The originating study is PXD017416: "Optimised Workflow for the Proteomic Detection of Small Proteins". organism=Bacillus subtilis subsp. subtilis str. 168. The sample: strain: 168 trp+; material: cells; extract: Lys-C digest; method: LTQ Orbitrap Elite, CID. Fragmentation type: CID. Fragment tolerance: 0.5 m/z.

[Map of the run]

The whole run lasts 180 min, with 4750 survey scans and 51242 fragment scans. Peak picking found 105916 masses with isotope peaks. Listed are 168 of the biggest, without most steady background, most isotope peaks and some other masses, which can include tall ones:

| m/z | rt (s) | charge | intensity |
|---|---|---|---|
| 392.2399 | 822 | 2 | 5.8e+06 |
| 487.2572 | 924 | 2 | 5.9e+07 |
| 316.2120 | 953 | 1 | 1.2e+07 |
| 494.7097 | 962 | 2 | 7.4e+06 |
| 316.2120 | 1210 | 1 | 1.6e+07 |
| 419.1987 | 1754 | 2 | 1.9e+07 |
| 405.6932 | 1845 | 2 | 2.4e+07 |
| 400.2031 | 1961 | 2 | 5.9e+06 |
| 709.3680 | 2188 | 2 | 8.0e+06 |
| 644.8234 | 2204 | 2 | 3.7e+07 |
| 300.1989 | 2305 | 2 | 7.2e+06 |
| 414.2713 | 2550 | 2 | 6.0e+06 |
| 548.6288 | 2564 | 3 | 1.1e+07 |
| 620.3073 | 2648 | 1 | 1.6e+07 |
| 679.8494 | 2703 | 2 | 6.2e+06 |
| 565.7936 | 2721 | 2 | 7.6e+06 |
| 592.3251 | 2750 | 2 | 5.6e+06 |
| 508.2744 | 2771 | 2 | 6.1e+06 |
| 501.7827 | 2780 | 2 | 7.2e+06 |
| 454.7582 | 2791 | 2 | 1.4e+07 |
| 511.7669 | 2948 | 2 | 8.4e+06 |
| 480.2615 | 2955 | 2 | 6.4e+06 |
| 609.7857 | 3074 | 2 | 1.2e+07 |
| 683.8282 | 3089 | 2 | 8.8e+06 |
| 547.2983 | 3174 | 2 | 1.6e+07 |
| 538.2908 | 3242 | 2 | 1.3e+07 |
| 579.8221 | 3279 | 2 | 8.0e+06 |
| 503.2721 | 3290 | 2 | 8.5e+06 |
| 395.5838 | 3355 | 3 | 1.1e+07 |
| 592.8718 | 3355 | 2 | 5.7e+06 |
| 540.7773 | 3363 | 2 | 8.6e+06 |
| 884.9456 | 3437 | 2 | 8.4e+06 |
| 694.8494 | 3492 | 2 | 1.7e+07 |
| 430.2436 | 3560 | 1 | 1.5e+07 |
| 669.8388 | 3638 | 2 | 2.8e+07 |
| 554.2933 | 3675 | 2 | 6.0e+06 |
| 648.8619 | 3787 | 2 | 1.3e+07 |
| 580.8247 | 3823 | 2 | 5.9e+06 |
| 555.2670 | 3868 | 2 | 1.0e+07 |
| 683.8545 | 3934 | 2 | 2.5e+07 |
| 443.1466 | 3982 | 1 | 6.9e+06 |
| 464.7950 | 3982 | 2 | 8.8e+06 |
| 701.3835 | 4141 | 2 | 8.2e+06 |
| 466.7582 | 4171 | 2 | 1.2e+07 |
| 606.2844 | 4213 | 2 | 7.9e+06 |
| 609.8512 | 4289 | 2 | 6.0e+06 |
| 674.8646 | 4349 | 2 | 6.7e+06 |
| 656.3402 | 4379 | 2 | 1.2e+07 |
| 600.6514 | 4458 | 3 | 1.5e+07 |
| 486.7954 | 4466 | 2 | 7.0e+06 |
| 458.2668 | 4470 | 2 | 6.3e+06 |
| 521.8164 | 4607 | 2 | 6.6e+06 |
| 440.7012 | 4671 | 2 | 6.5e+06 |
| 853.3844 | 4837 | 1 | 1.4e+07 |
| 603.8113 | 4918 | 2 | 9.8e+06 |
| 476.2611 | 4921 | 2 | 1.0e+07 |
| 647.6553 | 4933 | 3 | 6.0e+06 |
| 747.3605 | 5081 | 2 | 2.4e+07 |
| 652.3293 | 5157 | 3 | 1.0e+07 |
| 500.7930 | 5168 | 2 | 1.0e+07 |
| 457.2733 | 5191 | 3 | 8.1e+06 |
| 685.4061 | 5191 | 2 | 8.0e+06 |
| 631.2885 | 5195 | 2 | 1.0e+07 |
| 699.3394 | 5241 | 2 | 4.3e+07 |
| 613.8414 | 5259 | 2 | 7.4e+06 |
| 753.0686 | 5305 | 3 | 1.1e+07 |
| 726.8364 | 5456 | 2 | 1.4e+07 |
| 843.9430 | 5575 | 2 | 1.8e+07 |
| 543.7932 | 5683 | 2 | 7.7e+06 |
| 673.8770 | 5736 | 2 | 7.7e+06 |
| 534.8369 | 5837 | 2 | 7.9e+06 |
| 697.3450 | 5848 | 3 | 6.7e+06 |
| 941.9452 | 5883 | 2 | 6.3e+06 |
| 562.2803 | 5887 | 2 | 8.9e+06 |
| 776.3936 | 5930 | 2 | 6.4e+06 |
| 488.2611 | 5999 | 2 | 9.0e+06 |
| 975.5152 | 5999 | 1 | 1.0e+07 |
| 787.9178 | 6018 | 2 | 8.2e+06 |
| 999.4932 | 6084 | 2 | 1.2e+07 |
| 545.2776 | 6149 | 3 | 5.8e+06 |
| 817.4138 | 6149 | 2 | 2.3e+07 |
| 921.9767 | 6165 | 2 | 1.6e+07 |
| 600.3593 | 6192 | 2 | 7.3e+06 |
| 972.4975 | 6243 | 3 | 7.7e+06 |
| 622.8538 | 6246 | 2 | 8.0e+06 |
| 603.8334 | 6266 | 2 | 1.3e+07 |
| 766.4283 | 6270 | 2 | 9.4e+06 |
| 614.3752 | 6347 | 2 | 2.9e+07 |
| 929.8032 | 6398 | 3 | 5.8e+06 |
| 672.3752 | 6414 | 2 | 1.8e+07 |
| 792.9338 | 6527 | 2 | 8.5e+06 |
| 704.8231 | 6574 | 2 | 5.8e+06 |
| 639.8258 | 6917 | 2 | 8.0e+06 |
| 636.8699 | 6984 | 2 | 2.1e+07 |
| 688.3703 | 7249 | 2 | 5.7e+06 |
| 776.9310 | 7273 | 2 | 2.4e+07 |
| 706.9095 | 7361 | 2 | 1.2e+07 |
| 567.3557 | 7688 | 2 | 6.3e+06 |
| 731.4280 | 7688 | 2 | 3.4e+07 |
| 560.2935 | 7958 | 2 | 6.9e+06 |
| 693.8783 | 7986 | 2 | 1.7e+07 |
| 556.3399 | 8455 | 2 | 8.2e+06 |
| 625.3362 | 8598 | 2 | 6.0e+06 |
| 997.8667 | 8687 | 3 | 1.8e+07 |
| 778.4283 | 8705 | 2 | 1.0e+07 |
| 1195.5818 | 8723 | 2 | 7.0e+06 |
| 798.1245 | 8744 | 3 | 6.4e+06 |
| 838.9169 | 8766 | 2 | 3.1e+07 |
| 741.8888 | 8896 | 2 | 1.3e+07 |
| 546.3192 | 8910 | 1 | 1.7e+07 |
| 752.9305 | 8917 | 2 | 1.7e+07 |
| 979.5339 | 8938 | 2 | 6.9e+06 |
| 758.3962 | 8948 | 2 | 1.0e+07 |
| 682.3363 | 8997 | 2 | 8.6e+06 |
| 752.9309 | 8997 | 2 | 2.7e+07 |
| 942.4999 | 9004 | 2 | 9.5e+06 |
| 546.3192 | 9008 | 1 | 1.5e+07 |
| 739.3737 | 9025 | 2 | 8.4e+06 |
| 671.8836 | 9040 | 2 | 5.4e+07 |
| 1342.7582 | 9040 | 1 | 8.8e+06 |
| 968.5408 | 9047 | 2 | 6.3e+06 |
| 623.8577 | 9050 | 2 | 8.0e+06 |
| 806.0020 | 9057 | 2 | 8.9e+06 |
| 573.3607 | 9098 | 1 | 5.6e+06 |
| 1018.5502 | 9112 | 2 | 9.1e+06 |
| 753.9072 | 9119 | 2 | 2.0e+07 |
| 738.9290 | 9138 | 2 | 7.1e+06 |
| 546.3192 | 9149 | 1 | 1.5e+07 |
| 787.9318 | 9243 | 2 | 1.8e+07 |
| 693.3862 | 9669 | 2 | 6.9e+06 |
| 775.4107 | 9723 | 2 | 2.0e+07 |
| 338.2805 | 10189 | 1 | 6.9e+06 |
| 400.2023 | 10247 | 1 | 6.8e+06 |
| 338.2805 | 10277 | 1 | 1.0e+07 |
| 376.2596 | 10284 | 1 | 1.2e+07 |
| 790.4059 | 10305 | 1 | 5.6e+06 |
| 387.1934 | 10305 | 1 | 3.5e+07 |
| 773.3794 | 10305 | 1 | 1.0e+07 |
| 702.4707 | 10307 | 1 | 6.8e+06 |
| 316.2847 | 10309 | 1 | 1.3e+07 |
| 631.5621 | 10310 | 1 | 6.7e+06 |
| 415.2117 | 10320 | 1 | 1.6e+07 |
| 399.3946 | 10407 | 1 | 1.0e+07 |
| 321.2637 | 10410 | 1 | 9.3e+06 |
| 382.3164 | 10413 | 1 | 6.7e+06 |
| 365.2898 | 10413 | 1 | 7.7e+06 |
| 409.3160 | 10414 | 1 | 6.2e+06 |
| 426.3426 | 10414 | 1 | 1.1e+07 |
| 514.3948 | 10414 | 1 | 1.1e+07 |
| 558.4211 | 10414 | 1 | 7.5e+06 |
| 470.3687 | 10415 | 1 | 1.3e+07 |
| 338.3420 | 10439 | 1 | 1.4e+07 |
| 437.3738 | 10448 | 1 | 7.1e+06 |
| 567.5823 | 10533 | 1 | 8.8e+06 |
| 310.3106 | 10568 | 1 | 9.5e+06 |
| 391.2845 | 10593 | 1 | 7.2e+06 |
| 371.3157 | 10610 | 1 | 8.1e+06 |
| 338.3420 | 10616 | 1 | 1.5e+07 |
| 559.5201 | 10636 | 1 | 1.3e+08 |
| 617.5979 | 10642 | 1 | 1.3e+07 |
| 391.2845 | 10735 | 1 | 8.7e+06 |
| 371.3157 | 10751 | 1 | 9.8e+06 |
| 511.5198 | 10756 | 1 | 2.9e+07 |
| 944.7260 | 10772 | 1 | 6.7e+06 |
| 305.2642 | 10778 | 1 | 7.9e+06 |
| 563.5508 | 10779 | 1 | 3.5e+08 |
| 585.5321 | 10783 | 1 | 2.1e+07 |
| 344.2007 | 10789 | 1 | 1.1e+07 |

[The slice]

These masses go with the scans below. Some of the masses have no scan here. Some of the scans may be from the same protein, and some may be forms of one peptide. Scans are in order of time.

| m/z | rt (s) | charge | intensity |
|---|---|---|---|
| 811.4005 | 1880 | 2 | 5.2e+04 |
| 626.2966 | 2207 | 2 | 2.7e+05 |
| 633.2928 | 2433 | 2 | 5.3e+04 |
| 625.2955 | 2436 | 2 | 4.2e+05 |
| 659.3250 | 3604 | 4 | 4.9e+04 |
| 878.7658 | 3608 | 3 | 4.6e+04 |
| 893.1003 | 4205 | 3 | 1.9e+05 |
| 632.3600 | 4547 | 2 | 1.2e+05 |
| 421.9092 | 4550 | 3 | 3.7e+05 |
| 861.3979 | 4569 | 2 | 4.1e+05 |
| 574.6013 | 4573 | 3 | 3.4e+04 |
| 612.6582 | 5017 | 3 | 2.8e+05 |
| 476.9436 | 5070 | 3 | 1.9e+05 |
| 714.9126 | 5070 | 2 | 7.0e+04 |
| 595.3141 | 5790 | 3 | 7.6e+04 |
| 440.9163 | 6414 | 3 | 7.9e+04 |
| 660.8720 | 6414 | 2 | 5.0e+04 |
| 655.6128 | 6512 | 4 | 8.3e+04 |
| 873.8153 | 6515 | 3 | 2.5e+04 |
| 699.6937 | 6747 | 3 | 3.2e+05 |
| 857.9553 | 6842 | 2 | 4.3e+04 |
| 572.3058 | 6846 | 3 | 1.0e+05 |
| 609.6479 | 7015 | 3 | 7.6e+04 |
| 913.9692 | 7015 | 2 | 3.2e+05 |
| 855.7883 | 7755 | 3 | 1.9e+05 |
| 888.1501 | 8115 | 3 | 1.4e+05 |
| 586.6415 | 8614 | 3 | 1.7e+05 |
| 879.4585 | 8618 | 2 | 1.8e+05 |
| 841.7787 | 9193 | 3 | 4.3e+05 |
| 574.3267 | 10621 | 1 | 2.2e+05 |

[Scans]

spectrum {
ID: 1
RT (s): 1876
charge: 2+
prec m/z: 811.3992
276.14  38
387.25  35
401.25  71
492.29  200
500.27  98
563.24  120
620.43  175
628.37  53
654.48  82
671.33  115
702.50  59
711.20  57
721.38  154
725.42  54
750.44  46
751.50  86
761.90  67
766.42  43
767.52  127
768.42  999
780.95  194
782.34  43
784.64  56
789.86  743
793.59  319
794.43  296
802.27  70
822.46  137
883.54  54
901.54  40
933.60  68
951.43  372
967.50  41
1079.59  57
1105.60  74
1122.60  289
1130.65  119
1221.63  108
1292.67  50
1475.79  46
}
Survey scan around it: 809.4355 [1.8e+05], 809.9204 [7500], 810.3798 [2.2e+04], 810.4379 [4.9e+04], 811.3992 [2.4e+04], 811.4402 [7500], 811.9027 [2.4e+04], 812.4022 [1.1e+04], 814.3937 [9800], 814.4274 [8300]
Peak identities: 276.14 (y2 +EK); 492.29 (y4 +SE); 563.24 (y5 +A); 620.43 (y6 +G); 721.38 (y7 +T); 822.46 (y8 +T); 951.43 (y9 +E); 1122.60 (y10 +K[Carbamyl]); 1221.63 (y11 +V); 1292.67 (y12 +A); 761.90 (y14^2+ +TE); 401.25 (b4); 500.27 (b5 +V); 671.33 (b6 +K[Carbamyl]); 901.54 (b8 +ET); 1130.65 (b11 +TGA); 1475.79 (b14 +SEE); 387.25 (y3-H2O); 933.60 (y9-H2O); 1105.60 (y10-NH3); 702.50 (y13-H2O^2+); 654.48 (b6-NH3); 782.34 (b7-H2O); 883.54 (b8-H2O)
Peptide: VTEAVK[Carbamyl]ETTGASEEK
ID confidence: 90%
Competing matches: -
From: 2-hydroxymuconate tautomerase (ywhB, P70994)

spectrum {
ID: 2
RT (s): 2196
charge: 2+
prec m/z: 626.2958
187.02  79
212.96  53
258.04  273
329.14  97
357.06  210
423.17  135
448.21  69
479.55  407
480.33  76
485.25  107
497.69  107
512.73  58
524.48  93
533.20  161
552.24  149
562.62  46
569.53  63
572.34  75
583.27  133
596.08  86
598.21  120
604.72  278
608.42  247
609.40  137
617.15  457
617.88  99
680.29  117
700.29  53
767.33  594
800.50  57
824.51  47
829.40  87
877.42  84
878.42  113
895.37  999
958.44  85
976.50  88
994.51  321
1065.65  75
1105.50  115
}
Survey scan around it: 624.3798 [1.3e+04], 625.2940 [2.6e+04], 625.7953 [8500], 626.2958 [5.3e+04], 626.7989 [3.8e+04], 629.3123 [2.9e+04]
Peak identities: 423.17 (y3 +FEK); 552.24 (y4 +E); 680.29 (y5 +Q); 767.33 (y6 +S); 895.37 (y7 +Q); 448.21 (y7^2+); 994.51 (y8 +V); 497.69 (y8^2+); 1065.65 (y9 +A); 533.20 (y9^2+); 187.02 (b2 +DA); 258.04 (b3 +A); 357.06 (b4 +V); 485.25 (b5 +Q); 572.34 (b6 +S); 700.29 (b7 +Q); 829.40 (b8 +E); 976.50 (b9 +F); 1105.50 (b10 +E); 877.42 (y7-H2O); 878.42 (y7-NH3); 958.44 (b9-H2O); 329.14 (a4); 617.15 (precursor-H2O^2+)
Peptide: DAAVQSQEFEK
ID confidence: 99%
Competing matches: -
From: Negative regulator of genetic competence ClpC/MecB (clpC, P37571)

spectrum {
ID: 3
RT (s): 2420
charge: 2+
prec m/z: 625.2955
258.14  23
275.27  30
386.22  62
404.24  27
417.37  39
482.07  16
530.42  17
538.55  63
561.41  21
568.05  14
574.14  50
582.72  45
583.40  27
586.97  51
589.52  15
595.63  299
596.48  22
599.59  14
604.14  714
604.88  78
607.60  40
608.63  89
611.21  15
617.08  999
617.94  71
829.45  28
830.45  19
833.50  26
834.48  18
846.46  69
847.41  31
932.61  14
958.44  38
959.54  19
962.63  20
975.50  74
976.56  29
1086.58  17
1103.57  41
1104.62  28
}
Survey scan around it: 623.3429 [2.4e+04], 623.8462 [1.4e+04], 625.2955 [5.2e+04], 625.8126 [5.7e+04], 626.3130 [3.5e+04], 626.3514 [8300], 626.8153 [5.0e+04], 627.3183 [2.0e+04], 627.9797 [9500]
Peak identities: 275.27 (y2 +QK); 404.24 (y3 +E); 833.50 (y7); 962.63 (y8 +E); 538.55 (y9^2+ +L); 846.46 (b7); 975.50 (b8 +E); 1103.57 (b9 +Q); 258.14 (y2-NH3); 386.22 (y3-H2O); 829.45 (b7-NH3); 958.44 (b8-NH3); 830.45 (b7-NH3 isotope); 847.41 (b7 isotope); 959.54 (b8-NH3 isotope); 976.56 (b8 isotope); 1104.62 (b9 isotope)
Peptide: [Carbamyl]-MLEGRTDEQK
ID confidence: 90%
Competing matches: -
From: 2-hydroxymuconate tautomerase (ywhB, P70994)

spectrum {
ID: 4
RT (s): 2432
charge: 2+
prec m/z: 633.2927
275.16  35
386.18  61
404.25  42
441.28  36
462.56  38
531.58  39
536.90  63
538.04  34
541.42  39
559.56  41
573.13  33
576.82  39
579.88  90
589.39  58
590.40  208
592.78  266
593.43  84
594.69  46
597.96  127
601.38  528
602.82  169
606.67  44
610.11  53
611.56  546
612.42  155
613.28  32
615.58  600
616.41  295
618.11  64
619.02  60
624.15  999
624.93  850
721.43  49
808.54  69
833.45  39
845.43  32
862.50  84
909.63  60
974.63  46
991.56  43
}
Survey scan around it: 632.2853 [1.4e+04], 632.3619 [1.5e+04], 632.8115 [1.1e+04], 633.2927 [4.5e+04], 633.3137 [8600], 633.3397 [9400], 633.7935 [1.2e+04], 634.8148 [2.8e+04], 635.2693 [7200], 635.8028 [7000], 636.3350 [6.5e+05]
Peak identities: 275.16 (y2 +QK); 404.25 (y3 +E); 833.45 (y7); 862.50 (b7); 991.56 (b8 +E); 386.18 (y3-H2O); 845.43 (b7-NH3); 624.15 (precursor-H2O^2+)
Peptide: [Carbamyl]-M[Oxidation]LEGRTDEQK
ID confidence: 35%
Competing matches: -
From: 2-hydroxymuconate tautomerase (ywhB, P70994), if the peptide is right

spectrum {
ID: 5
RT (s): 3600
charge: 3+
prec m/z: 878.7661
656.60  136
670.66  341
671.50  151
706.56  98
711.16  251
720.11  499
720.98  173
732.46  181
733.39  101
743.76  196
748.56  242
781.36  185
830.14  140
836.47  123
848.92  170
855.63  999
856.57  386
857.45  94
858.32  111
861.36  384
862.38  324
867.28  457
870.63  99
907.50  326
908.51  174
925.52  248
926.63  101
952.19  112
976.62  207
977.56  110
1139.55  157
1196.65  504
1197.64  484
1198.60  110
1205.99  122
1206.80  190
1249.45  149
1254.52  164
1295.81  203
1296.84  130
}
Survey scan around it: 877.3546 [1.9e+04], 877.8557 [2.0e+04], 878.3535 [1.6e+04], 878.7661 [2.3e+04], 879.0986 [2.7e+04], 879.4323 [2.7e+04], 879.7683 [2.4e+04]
Peak identities: 732.46 (y7); 861.36 (y8 +E); 976.62 (y9 +D); 1139.55 (y10 +Y); 1196.65 (y11 +G); 1295.81 (y12 +V); 855.63 (y16^2+); 1205.99 (y23^2+); 1249.45 (y24^2+ +S); 781.36 (b7); 925.52 (b9 +GS); 670.66 (b13^2+); 720.11 (b14^2+ +V); 748.56 (b15^2+ +G); 830.14 (b16^2+ +Y); 952.19 (b18^2+ +DE); 907.50 (b9-H2O); 711.16 (b14-H2O^2+); 733.39 (y7 isotope); 926.63 (b9 isotope); 977.56 (y9 isotope); 1296.84 (y12 isotope)
Peptide: HSTSRLVGSPPGYVGYDEGGQLTEK
ID confidence: 90%
Competing matches: -
From: Negative regulator of genetic competence ClpC/MecB (clpC, P37571)

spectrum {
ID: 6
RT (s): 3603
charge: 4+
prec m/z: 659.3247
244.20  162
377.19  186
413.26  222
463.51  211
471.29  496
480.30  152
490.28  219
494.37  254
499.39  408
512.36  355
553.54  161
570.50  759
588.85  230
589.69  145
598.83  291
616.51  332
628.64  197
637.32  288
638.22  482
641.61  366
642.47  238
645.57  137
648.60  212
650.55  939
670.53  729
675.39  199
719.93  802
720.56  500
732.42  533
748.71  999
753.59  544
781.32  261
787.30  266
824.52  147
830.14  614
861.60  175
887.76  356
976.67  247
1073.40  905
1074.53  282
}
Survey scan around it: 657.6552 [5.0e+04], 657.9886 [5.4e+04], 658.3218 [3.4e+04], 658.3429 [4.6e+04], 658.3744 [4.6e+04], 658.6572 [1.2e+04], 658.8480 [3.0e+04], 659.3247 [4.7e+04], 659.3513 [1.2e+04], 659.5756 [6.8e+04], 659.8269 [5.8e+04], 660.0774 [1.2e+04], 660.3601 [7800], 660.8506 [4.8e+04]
Same neutral mass as scan 5, in a different charge state and at about the same time. The peaks in common include that scan's b7, b13^2+, b14^2+, b15^2+, b16^2+, y7, y8 and y9.
Peak identities: 377.19 (y3 +TEK); 490.28 (y4 +L); 675.39 (y6 +GQ); 732.42 (y7 +G); 861.60 (y8 +E); 976.67 (y9 +D); 570.50 (y10^2+ +Y); 598.83 (y11^2+ +G); 648.60 (y12^2+ +V); 413.26 (b4); 781.32 (b7 +RLV); 463.51 (b9^2+ +GS); 588.85 (b12^2+ +PPG); 670.53 (b13^2+ +Y); 719.93 (b14^2+ +V); 748.71 (b15^2+ +G); 499.39 (b15^3+); 830.14 (b16^2+ +Y); 887.76 (b17^2+ +D); 1073.40 (b21^2+); 753.59 (b22^3+ +L); 787.30 (b23^3+ +T)
Peptide: HSTSRLVGSPPGYVGYDEGGQLTEK
ID confidence: 99%
Competing matches: -
From: Negative regulator of genetic competence ClpC/MecB (clpC, P37571)

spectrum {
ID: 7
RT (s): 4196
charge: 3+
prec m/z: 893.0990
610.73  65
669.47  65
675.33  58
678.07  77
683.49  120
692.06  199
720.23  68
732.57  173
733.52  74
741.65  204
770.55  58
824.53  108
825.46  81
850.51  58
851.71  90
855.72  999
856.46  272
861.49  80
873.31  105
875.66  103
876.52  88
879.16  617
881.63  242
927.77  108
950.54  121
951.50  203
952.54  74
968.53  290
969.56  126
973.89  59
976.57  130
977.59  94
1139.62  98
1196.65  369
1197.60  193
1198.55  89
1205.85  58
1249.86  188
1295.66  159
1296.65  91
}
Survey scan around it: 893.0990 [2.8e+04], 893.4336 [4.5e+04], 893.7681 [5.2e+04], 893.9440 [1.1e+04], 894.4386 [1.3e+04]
Compared with scan 5, the neutral mass is about 43.00 Da heavier. The peaks in common include scan 5's y8, y9, y10, y11, y12, y16^2+ and y23^2+. Shifted by that mass, divided by the ion's charge: that scan's b7 to 824.53, b13^2+ to 692.06, b16^2+ to 851.71, b18^2+ to 973.89.
Peak identities: 675.33 (y6); 861.49 (y8 +EG); 976.57 (y9 +D); 1139.62 (y10 +Y); 1196.65 (y11 +G); 1295.66 (y12 +V); 855.72 (y16^2+); 927.77 (y18^2+ +GS); 1205.85 (y23^2+); 824.53 (b7); 881.63 (b8 +G); 610.73 (b12^2+); 692.06 (b13^2+ +Y); 851.71 (b16^2+ +VGY); 973.89 (b18^2+ +DE); 950.54 (b9-H2O); 951.50 (b9-NH3); 732.57 (y7 or b14-H2O^2+); 741.65 (b14^2+ or y21^3+); 952.54 (b9-NH3 isotope); 977.59 (y9 isotope); 1197.60 (y11 isotope); 1296.65 (y12 isotope)
Peptide: [Carbamyl]-HSTSRLVGSPPGYVGYDEGGQLTEK
ID confidence: 70%
Competing matches: -
From: Negative regulator of genetic competence ClpC/MecB (clpC, P37571), if the peptide is right

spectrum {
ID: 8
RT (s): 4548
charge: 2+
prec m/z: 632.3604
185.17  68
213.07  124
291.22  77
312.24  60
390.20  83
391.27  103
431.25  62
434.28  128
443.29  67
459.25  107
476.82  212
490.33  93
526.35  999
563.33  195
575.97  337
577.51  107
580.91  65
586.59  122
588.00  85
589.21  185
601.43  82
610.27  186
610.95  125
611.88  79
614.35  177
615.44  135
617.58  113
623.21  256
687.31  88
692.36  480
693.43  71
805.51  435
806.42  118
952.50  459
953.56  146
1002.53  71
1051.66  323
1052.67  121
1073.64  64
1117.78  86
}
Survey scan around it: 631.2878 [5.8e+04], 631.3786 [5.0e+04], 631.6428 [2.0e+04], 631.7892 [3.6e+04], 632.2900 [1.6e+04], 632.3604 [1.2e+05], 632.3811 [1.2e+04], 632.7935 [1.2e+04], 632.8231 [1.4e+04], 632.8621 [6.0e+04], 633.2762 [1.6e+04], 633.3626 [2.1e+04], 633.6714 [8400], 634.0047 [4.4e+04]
Peak identities: 434.28 (y3 +MRK); 563.33 (y4 +E); 692.36 (y5 +E); 805.51 (y6 +I); 952.50 (y7 +F); 476.82 (y7^2+); 1051.66 (y8 +V); 526.35 (y8^2+); 575.97 (y9^2+ +V); 213.07 (b2 +IV); 312.24 (b3 +V); 459.25 (b4 +F); 185.17 (a2); 431.25 (a4); 623.21 (precursor-H2O^2+); 693.43 (y5 isotope); 806.42 (y6 isotope); 953.56 (y7 isotope); 1052.67 (y8 isotope)
Peptide: IVVFIEEMRK
ID confidence: 99%
Competing matches: -
From: 2-hydroxymuconate tautomerase (ywhB, P70994)

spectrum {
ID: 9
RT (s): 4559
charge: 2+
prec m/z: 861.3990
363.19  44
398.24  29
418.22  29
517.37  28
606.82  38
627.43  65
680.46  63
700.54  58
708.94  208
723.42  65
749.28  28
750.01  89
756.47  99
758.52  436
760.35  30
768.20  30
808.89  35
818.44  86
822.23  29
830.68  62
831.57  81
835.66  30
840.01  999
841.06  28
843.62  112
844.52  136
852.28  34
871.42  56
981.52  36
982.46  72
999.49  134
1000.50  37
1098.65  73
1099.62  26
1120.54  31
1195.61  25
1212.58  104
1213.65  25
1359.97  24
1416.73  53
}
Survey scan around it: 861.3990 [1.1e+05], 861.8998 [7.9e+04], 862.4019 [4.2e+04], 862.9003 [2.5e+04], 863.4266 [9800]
Peak identities: 398.24 (y3 +NHK); 627.43 (y5 +TQ); 756.47 (y6 +E); 871.42 (y7 +D); 999.49 (y8 +Q); 1098.65 (y9 +V); 1212.58 (y10 +N); 606.82 (y10^2+); 680.46 (y11^2+ +F); 1416.73 (y12 +G); 708.94 (y12^2+); 758.52 (y13^2+ +V); 363.19 (b3 +[Carbamyl]-YVG); 723.42 (b6 +FNV); 981.52 (y8-H2O); 982.46 (y8-NH3); 1195.61 (y10-NH3); 1000.50 (y8 isotope); 1099.62 (y9 isotope); 1213.65 (y10 isotope)
Peptide: [Carbamyl]-YVGFNVQDETQNHK
ID confidence: 90%
Competing matches: -
From: Negative regulator of genetic competence ClpC/MecB (clpC, P37571)

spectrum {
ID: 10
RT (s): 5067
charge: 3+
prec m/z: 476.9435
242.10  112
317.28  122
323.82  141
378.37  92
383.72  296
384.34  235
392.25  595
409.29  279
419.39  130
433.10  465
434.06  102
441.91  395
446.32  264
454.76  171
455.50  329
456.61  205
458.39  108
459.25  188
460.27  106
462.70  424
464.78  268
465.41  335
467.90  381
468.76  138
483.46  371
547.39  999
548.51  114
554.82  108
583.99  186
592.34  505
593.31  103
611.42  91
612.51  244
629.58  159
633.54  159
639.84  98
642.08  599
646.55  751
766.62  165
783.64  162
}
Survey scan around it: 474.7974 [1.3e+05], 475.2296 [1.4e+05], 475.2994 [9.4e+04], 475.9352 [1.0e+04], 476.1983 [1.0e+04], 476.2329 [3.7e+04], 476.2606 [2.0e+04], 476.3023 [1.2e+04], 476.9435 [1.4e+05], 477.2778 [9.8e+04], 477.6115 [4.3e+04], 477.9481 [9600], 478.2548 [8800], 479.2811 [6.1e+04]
Peak identities: 317.28 (y3 +AVK); 446.32 (y4 +E); 547.39 (y5 +T); 646.55 (y6 +V); 323.82 (y6^2+); 409.29 (y7^2+ +K[Carbamyl]); 384.34 (b3 +RNL); 483.46 (b4 +V); 612.51 (b5 +E); 783.64 (b6 +K[Carbamyl]); 392.25 (b6^2+); 441.91 (b7^2+ +V); 592.34 (b10^2+ +TEA); 642.08 (b11^2+ +V); 433.10 (b7-H2O^2+); 548.51 (y5 isotope)
Peptide: RNLVEK[Carbamyl]VTEAVK
ID confidence: 90%
Competing matches: -
From: 2-hydroxymuconate tautomerase (ywhB, P70994)

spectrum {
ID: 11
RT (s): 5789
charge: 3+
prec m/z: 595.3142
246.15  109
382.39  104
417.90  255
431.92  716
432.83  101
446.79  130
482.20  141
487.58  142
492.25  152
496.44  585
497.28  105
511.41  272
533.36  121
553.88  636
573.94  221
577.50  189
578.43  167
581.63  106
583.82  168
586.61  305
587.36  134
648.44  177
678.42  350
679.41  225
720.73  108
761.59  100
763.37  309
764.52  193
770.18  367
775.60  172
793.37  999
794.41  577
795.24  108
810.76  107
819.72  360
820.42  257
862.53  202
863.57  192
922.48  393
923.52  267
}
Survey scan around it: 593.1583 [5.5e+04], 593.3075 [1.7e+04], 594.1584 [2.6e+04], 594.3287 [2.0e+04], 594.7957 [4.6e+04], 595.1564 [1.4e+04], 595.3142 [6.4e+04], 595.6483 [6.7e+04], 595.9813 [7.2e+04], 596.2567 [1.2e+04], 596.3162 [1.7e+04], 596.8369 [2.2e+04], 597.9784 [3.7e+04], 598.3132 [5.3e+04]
Peak identities: 246.15 (y2 +VK); 492.25 (y4 +FV); 678.42 (y6 +GE); 793.37 (y7 +D); 922.48 (y8 +E); 511.41 (y9^2+ +V); 648.44 (b6); 763.37 (b7 +D); 382.39 (b7^2+); 862.53 (b8 +V); 431.92 (b8^2+); 496.44 (b9^2+ +E); 553.88 (b10^2+ +D); 770.18 (b14^2+); 819.72 (b15^2+ +V); 764.52 (b7 isotope); 794.41 (y7 isotope); 923.52 (y8 isotope)
Peptide: GQHIVLDVEDGEFVVK
ID confidence: 99%
Competing matches: -
From: Negative regulator of genetic competence ClpC/MecB (clpC, P37571)

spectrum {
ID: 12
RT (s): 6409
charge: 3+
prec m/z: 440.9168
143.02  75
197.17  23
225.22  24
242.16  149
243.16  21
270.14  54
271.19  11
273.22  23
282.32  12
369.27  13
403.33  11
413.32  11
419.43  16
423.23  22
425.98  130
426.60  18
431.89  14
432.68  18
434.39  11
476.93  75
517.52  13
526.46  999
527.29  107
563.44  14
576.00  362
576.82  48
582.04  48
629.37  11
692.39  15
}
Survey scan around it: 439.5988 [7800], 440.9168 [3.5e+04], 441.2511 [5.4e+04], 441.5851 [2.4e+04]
Against scan 8, this peptide measures about 57.02 Da heavier. Shared peaks include that scan's y7^2+, y8^2+ and y9^2+. Shifted by that mass: that scan's b2 to 270.14.
Peak identities: 476.93 (y7^2+); 526.46 (y8^2+ +V); 576.00 (y9^2+ +V); 270.14 (b2 +[Carbamidomethyl]-IV); 143.02 (a1); 242.16 (a2)
Peptide: [Carbamidomethyl]-IVVFIEEMRK
ID confidence: 85%
Competing matches: -
From: 2-hydroxymuconate tautomerase (ywhB, P70994)

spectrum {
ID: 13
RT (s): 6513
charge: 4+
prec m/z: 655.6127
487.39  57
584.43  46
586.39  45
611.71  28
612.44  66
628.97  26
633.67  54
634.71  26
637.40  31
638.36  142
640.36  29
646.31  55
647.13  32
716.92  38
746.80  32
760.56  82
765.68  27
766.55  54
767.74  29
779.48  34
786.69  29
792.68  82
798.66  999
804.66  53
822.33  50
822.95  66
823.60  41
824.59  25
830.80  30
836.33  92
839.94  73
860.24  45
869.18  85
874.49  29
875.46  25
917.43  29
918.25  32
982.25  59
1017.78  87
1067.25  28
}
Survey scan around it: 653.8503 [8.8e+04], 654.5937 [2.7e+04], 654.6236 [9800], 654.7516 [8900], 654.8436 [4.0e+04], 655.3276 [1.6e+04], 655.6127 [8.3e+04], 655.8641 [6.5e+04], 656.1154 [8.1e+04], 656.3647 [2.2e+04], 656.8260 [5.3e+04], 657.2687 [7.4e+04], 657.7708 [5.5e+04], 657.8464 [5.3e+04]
Peak identities: 487.39 (y5); 586.39 (y6 +V); 839.94 (y16^2+); 760.56 (y21^3+); 798.66 (y22^3+ +N); 836.33 (y23^3+ +L); 982.25 (b17^2+); 1017.78 (b18^2+ +A); 1067.25 (b19^2+ +V); 792.68 (y22-H2O^3+)
Peptide: LLNMENILHSRVIGQDEAVVAVAK
ID confidence: 90%
Competing matches: -
From: Negative regulator of genetic competence ClpC/MecB (clpC, P37571)

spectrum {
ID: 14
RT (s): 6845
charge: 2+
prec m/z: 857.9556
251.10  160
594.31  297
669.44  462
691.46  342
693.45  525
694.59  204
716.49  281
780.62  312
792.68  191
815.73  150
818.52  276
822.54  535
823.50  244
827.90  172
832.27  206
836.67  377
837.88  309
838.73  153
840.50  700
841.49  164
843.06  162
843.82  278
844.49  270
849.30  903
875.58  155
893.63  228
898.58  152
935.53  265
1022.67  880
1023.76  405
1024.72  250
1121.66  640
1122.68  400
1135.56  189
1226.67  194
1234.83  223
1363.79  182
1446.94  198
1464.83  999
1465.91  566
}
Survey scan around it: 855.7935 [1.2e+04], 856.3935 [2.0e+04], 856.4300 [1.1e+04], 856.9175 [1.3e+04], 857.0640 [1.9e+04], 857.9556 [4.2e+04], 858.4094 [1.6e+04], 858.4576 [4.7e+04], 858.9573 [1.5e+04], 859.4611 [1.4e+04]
Peak identities: 691.46 (y6); 822.54 (y7 +M); 935.53 (y8 +L); 1022.67 (y9 +S); 1121.66 (y10 +V); 1234.83 (y11 +I); 1363.79 (y12 +E); 1464.83 (y13 +T); 251.10 (b2 +HL); 594.31 (b5 +TEI); 693.45 (b6 +V); 780.62 (b7 +S); 893.63 (b8 +L); 1226.67 (b11 +MSD); 1446.94 (y13-H2O); 875.58 (b8-H2O); 849.30 (precursor-H2O^2+); 694.59 (b6 isotope); 823.50 (y7 isotope); 1023.76 (y9 isotope); 1122.68 (y10 isotope); 1465.91 (y13 isotope)
Peptide: HLTEIVSLMSDQLTK
ID confidence: 99%
Competing matches: -
From: Negative regulator of genetic competence ClpC/MecB (clpC, P37571)

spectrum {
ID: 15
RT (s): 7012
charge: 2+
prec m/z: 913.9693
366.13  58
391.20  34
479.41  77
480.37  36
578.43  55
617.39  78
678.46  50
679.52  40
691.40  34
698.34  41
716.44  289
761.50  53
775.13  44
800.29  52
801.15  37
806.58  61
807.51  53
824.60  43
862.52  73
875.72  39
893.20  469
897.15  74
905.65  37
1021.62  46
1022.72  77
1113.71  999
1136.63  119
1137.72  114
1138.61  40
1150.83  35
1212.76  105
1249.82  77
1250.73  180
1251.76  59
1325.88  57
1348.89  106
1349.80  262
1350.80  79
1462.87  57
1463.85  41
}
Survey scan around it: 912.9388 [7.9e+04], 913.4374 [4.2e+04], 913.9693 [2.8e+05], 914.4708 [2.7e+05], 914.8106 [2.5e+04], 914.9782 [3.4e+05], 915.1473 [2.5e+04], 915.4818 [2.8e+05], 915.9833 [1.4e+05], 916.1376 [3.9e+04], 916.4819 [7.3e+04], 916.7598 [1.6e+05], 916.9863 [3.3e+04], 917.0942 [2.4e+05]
Peak identities: 678.46 (y6); 1021.62 (y9 +VED); 1136.63 (y10 +D); 1249.82 (y11 +L); 1348.89 (y12 +V); 800.29 (y14^2+ +HI); 479.41 (b4); 578.43 (b5 +V); 691.40 (b6 +L); 806.58 (b7 +D)
Peptide: [Carbamyl]-GQHIVLDVEDGEFVVK
ID confidence: 35%
Competing matches: -
From: Negative regulator of genetic competence ClpC/MecB (clpC, P37571), if the peptide is right

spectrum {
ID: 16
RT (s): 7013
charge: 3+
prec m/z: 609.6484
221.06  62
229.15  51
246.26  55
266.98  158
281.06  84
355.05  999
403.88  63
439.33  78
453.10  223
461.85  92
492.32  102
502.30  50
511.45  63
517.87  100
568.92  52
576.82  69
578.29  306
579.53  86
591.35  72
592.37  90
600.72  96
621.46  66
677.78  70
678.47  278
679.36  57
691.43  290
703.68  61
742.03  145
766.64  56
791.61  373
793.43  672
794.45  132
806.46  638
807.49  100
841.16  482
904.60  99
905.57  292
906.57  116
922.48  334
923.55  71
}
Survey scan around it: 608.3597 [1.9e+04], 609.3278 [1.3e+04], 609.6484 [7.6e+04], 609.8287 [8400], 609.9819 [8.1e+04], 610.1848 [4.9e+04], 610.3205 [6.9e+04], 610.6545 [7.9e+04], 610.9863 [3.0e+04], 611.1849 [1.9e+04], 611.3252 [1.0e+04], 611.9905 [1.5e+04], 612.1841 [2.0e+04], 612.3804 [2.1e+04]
Compared with scan 11, this peptide measures about 43.00 Da heavier. The peaks in common include scan 11's y2, y4, y6, y7, y8 and y9^2+. Moved by the same mass, divided by the ion's charge: scan 11's b6 to 691.43, b7 to 806.46, b7^2+ to 403.88, b8 to 905.57, b9^2+ to 517.87.
Peak identities: 246.26 (y2 +VK); 492.32 (y4 +FV); 621.46 (y5 +E); 678.47 (y6 +G); 793.43 (y7 +D); 922.48 (y8 +E); 461.85 (y8^2+); 511.45 (y9^2+ +V); 568.92 (y10^2+ +D); 229.15 (b2 +[Carbamyl]-GQ); 578.29 (b5 +HIV); 691.43 (b6 +L); 806.46 (b7 +D); 403.88 (b7^2+); 905.57 (b8 +V); 517.87 (b9^2+ +E); 742.03 (b13^2+); 791.61 (b14^2+ +V); 841.16 (b15^2+ +V); 502.30 (y9-H2O^2+); 679.36 (y6 isotope); 794.45 (y7 isotope); 807.49 (b7 isotope); 906.57 (b8 isotope); 923.55 (y8 isotope)
Peptide: [Carbamyl]-GQHIVLDVEDGEFVVK
ID confidence: 70%
Competing matches: -
From: Negative regulator of genetic competence ClpC/MecB (clpC, P37571), if the peptide is right

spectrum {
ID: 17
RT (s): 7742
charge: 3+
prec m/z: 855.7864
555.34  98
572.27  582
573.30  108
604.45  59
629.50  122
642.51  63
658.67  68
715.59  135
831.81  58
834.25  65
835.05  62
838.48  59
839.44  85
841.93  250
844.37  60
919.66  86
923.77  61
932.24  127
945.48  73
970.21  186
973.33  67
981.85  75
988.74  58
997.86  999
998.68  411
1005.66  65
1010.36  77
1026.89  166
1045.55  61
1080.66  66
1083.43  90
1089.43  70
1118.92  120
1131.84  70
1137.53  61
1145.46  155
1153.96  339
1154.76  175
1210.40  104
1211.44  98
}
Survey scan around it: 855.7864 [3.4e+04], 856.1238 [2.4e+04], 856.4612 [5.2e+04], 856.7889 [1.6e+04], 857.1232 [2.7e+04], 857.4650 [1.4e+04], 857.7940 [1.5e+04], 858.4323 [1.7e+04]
Peak identities: 604.45 (y6); 1005.66 (y10); 997.86 (y18^2+); 572.27 (b5); 715.59 (b12^2+); 932.24 (b16^2+); 981.85 (b17^2+ +V); 1010.36 (b18^2+ +G); 1045.55 (b19^2+ +A); 1153.96 (b21^2+ +SE); 1210.40 (b22^2+ +L); 555.34 (b5-NH3); 573.30 (b5 isotope)
Peptide: [Carbamyl]-GRTVDFRNTILIMTSNVGASELK
ID confidence: 85%
Competing matches: -
From: Negative regulator of genetic competence ClpC/MecB (clpC, P37571)

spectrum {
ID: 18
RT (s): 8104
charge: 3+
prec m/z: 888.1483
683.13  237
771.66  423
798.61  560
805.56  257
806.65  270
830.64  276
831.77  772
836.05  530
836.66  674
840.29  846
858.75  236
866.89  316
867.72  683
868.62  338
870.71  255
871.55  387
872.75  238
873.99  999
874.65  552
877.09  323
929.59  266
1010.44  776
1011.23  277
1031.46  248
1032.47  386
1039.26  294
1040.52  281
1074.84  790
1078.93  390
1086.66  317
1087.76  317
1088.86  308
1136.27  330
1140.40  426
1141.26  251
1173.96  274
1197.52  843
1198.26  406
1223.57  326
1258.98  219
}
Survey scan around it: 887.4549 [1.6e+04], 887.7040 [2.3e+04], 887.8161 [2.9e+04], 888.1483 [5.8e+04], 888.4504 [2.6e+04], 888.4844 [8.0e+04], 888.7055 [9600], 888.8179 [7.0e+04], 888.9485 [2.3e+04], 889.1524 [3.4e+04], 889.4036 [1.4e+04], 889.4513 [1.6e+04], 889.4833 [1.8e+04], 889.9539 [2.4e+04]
Relative to scan 13, the neutral mass is about 43.00 Da heavier. The peaks in common include scan 13's y16^2+ and y22^3+. Moved by the same mass, divided by the ion's charge: that scan's b18^2+ to 1039.26.
Peak identities: 1086.66 (y11); 771.66 (y15^2+); 840.29 (y16^2+ +H); 1010.44 (y19^2+ +NIL); 1074.84 (y20^2+ +E); 1140.40 (y21^2+ +M); 1197.52 (y22^2+ +N); 798.61 (y22^3+); 871.55 (b7); 683.13 (b11^2+); 1039.26 (b18^2+); 1173.96 (b21^2+ +VVA); 1223.57 (b22^2+ +V); 1258.98 (b23^2+ +A)
Peptide: [Carbamyl]-LLNMENILHSRVIGQDEAVVAVAK
ID confidence: 85%
Competing matches: -
From: Negative regulator of genetic competence ClpC/MecB (clpC, P37571)

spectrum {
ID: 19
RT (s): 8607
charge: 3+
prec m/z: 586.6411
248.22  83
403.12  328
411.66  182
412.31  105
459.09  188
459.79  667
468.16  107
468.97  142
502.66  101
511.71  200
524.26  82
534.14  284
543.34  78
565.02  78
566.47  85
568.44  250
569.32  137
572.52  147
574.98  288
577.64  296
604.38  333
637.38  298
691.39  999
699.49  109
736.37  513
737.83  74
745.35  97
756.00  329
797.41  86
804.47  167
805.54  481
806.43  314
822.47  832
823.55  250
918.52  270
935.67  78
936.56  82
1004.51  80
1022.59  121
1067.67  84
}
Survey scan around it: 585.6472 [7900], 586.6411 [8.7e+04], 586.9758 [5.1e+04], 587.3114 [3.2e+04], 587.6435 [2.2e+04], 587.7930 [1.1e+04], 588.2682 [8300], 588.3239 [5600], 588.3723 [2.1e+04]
Against scan 14, this peptide measures about 43.00 Da heavier. The peaks in common include scan 14's y6, y7, y8 and y9. Shifted by that mass: scan 14's b5 to 637.38, b6 to 736.37, b8 to 936.56.
Peak identities: 248.22 (y2 +TK); 604.38 (y5 +DQL); 691.39 (y6 +S); 822.47 (y7 +M); 411.66 (y7^2+); 935.67 (y8 +L); 468.16 (y8^2+); 1022.59 (y9 +S); 511.71 (y9^2+); 524.26 (b4); 637.38 (b5 +I); 736.37 (b6 +V); 936.56 (b8 +SL); 468.97 (b8^2+); 1067.67 (b9 +M); 534.14 (b9^2+); 699.49 (b12^2+ +SDQ); 756.00 (b13^2+ +L); 804.47 (y7-H2O); 1004.51 (y9-H2O); 797.41 (b14-H2O^2+); 918.52 (b8-H2O or y8-NH3)
Peptide: [Carbamyl]-HLTEIVSLMSDQLTK
ID confidence: 75%
Competing matches: -
From: Negative regulator of genetic competence ClpC/MecB (clpC, P37571), if the peptide is right

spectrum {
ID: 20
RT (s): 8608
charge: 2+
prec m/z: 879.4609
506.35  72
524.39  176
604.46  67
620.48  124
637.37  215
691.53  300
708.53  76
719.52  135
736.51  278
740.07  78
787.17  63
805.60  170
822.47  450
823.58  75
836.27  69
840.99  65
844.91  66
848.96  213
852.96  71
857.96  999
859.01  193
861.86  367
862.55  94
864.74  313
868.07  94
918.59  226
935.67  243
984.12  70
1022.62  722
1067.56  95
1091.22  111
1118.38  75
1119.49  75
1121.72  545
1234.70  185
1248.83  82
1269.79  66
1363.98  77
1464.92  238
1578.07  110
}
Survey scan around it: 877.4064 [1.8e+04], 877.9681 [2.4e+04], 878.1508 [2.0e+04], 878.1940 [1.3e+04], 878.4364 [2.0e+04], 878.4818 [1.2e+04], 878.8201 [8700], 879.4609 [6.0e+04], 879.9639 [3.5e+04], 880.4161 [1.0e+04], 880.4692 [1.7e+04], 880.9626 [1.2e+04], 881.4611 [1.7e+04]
Relative to scan 14, this peptide measures about 43.01 Da heavier. Recurring here: that scan's y6, y7, y8, y9, y10, y11, y12 and y13. Shifted by that mass: scan 14's b5 to 637.37, b6 to 736.51, b11 to 1269.79.
Peak identities: 604.46 (y5); 691.53 (y6 +S); 822.47 (y7 +M); 935.67 (y8 +L); 1022.62 (y9 +S); 1121.72 (y10 +V); 1234.70 (y11 +I); 1363.98 (y12 +E); 1464.92 (y13 +T); 1578.07 (y14 +L); 524.39 (b4); 637.37 (b5 +I); 736.51 (b6 +V); 1067.56 (b9 +SLM); 1269.79 (b11 +SD); 506.35 (b4-H2O); 719.52 (b6-NH3); 708.53 (a6); 805.60 (b7-H2O or y7-NH3); 918.59 (b8-H2O or y8-NH3)
Peptide: [Carbamyl]-HLTEIVSLMSDQLTK
ID confidence: 85%
Competing matches: -
From: Negative regulator of genetic competence ClpC/MecB (clpC, P37571)

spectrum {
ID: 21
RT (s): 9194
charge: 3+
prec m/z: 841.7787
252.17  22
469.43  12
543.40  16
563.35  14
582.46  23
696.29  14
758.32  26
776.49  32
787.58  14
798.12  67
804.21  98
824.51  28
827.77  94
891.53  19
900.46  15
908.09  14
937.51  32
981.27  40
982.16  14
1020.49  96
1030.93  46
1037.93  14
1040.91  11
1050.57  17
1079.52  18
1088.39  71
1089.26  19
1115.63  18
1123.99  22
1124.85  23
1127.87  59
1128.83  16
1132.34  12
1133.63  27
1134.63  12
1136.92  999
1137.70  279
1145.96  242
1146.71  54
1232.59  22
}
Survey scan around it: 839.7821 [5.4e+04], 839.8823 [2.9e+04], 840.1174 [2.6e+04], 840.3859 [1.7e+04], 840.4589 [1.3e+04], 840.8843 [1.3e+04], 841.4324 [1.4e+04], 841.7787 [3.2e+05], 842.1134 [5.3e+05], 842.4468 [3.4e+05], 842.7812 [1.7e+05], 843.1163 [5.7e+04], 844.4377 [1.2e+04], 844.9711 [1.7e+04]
Peak identities: 776.49 (y7); 891.53 (y8 +D); 1020.49 (y9 +E); 1133.63 (y10 +L); 1232.59 (y11 +V); 1030.93 (y18^2+); 1136.92 (y20^2+ +PD); 804.21 (y21^3+ +H); 252.17 (b2 +[Carbamyl]-AH); 824.51 (b7); 937.51 (b8 +I); 1050.57 (b9 +L); 582.46 (b10^2+ +L); 1145.96 (b20^2+); 1127.87 (y20-H2O^2+); 1134.63 (y10 isotope)
Peptide: [Carbamyl]-AHPDVFNILLQVLEDGRLTDSK
ID confidence: 80%
Competing matches: -
From: Negative regulator of genetic competence ClpC/MecB (clpC, P37571), if the peptide is right

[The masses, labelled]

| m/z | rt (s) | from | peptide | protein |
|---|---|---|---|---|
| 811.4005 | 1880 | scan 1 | VTEAVK[Carbamyl]ETTGASEEK | ywhB |
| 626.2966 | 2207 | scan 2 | DAAVQSQEFEK | clpC |
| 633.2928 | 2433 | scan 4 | [Carbamyl]-M[Oxidation]LEGRTDEQK (only a guess) | ywhB, if the peptide is right |
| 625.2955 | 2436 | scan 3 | [Carbamyl]-MLEGRTDEQK | ywhB |
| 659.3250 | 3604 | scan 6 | HSTSRLVGSPPGYVGYDEGGQLTEK | clpC |
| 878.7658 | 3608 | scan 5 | HSTSRLVGSPPGYVGYDEGGQLTEK | clpC |
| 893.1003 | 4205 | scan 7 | [Carbamyl]-HSTSRLVGSPPGYVGYDEGGQLTEK (uncertain) | clpC, if the peptide is right |
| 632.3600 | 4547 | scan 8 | IVVFIEEMRK | ywhB |
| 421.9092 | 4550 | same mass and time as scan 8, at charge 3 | IVVFIEEMRK | ywhB |
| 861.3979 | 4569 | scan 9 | [Carbamyl]-YVGFNVQDETQNHK | clpC |
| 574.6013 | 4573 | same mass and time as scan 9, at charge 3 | [Carbamyl]-YVGFNVQDETQNHK | clpC |
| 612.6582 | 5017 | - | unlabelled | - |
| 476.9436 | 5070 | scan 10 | RNLVEK[Carbamyl]VTEAVK | ywhB |
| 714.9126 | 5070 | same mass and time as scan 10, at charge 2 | RNLVEK[Carbamyl]VTEAVK | ywhB |
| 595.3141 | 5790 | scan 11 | GQHIVLDVEDGEFVVK | clpC |
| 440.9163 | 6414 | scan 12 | [Carbamidomethyl]-IVVFIEEMRK | ywhB |
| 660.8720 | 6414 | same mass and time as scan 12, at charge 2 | [Carbamidomethyl]-IVVFIEEMRK | ywhB |
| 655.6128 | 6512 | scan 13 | LLNMENILHSRVIGQDEAVVAVAK | clpC |
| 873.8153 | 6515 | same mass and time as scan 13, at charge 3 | LLNMENILHSRVIGQDEAVVAVAK | clpC |
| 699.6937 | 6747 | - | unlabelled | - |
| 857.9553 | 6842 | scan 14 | HLTEIVSLMSDQLTK | clpC |
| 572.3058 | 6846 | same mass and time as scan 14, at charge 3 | HLTEIVSLMSDQLTK | clpC |
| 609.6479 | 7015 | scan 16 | [Carbamyl]-GQHIVLDVEDGEFVVK (uncertain) | clpC, if the peptide is right |
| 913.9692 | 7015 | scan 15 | [Carbamyl]-GQHIVLDVEDGEFVVK (only a guess) | clpC, if the peptide is right |
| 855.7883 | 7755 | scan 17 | [Carbamyl]-GRTVDFRNTILIMTSNVGASELK | clpC |
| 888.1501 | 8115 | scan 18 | [Carbamyl]-LLNMENILHSRVIGQDEAVVAVAK | clpC |
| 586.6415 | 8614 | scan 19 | [Carbamyl]-HLTEIVSLMSDQLTK (uncertain) | clpC, if the peptide is right |
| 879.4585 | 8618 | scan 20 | [Carbamyl]-HLTEIVSLMSDQLTK | clpC |
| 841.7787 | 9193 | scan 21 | [Carbamyl]-AHPDVFNILLQVLEDGRLTDSK (uncertain) | clpC, if the peptide is right |
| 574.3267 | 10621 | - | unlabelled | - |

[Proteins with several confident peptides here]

- Scans 1, 3, 8, 10 and 12: 4 peptides of 2-hydroxymuconate tautomerase (ywhB, P70994). These scans cover residues 8-48 of its 62 residues. Scan 4 may belong here too.
- Scans 2, 5, 6, 9, 11, 13, 14, 17, 18 and 20: 7 peptides of Negative regulator of genetic competence ClpC/MecB (clpC, P37571). These scans cover residues 428-438, 499-522, 581-605, 644-666, 670-683, 718-732 and 789-804 of its 810 residues. Scans 7, 15, 16, 19 and 21 may belong here too.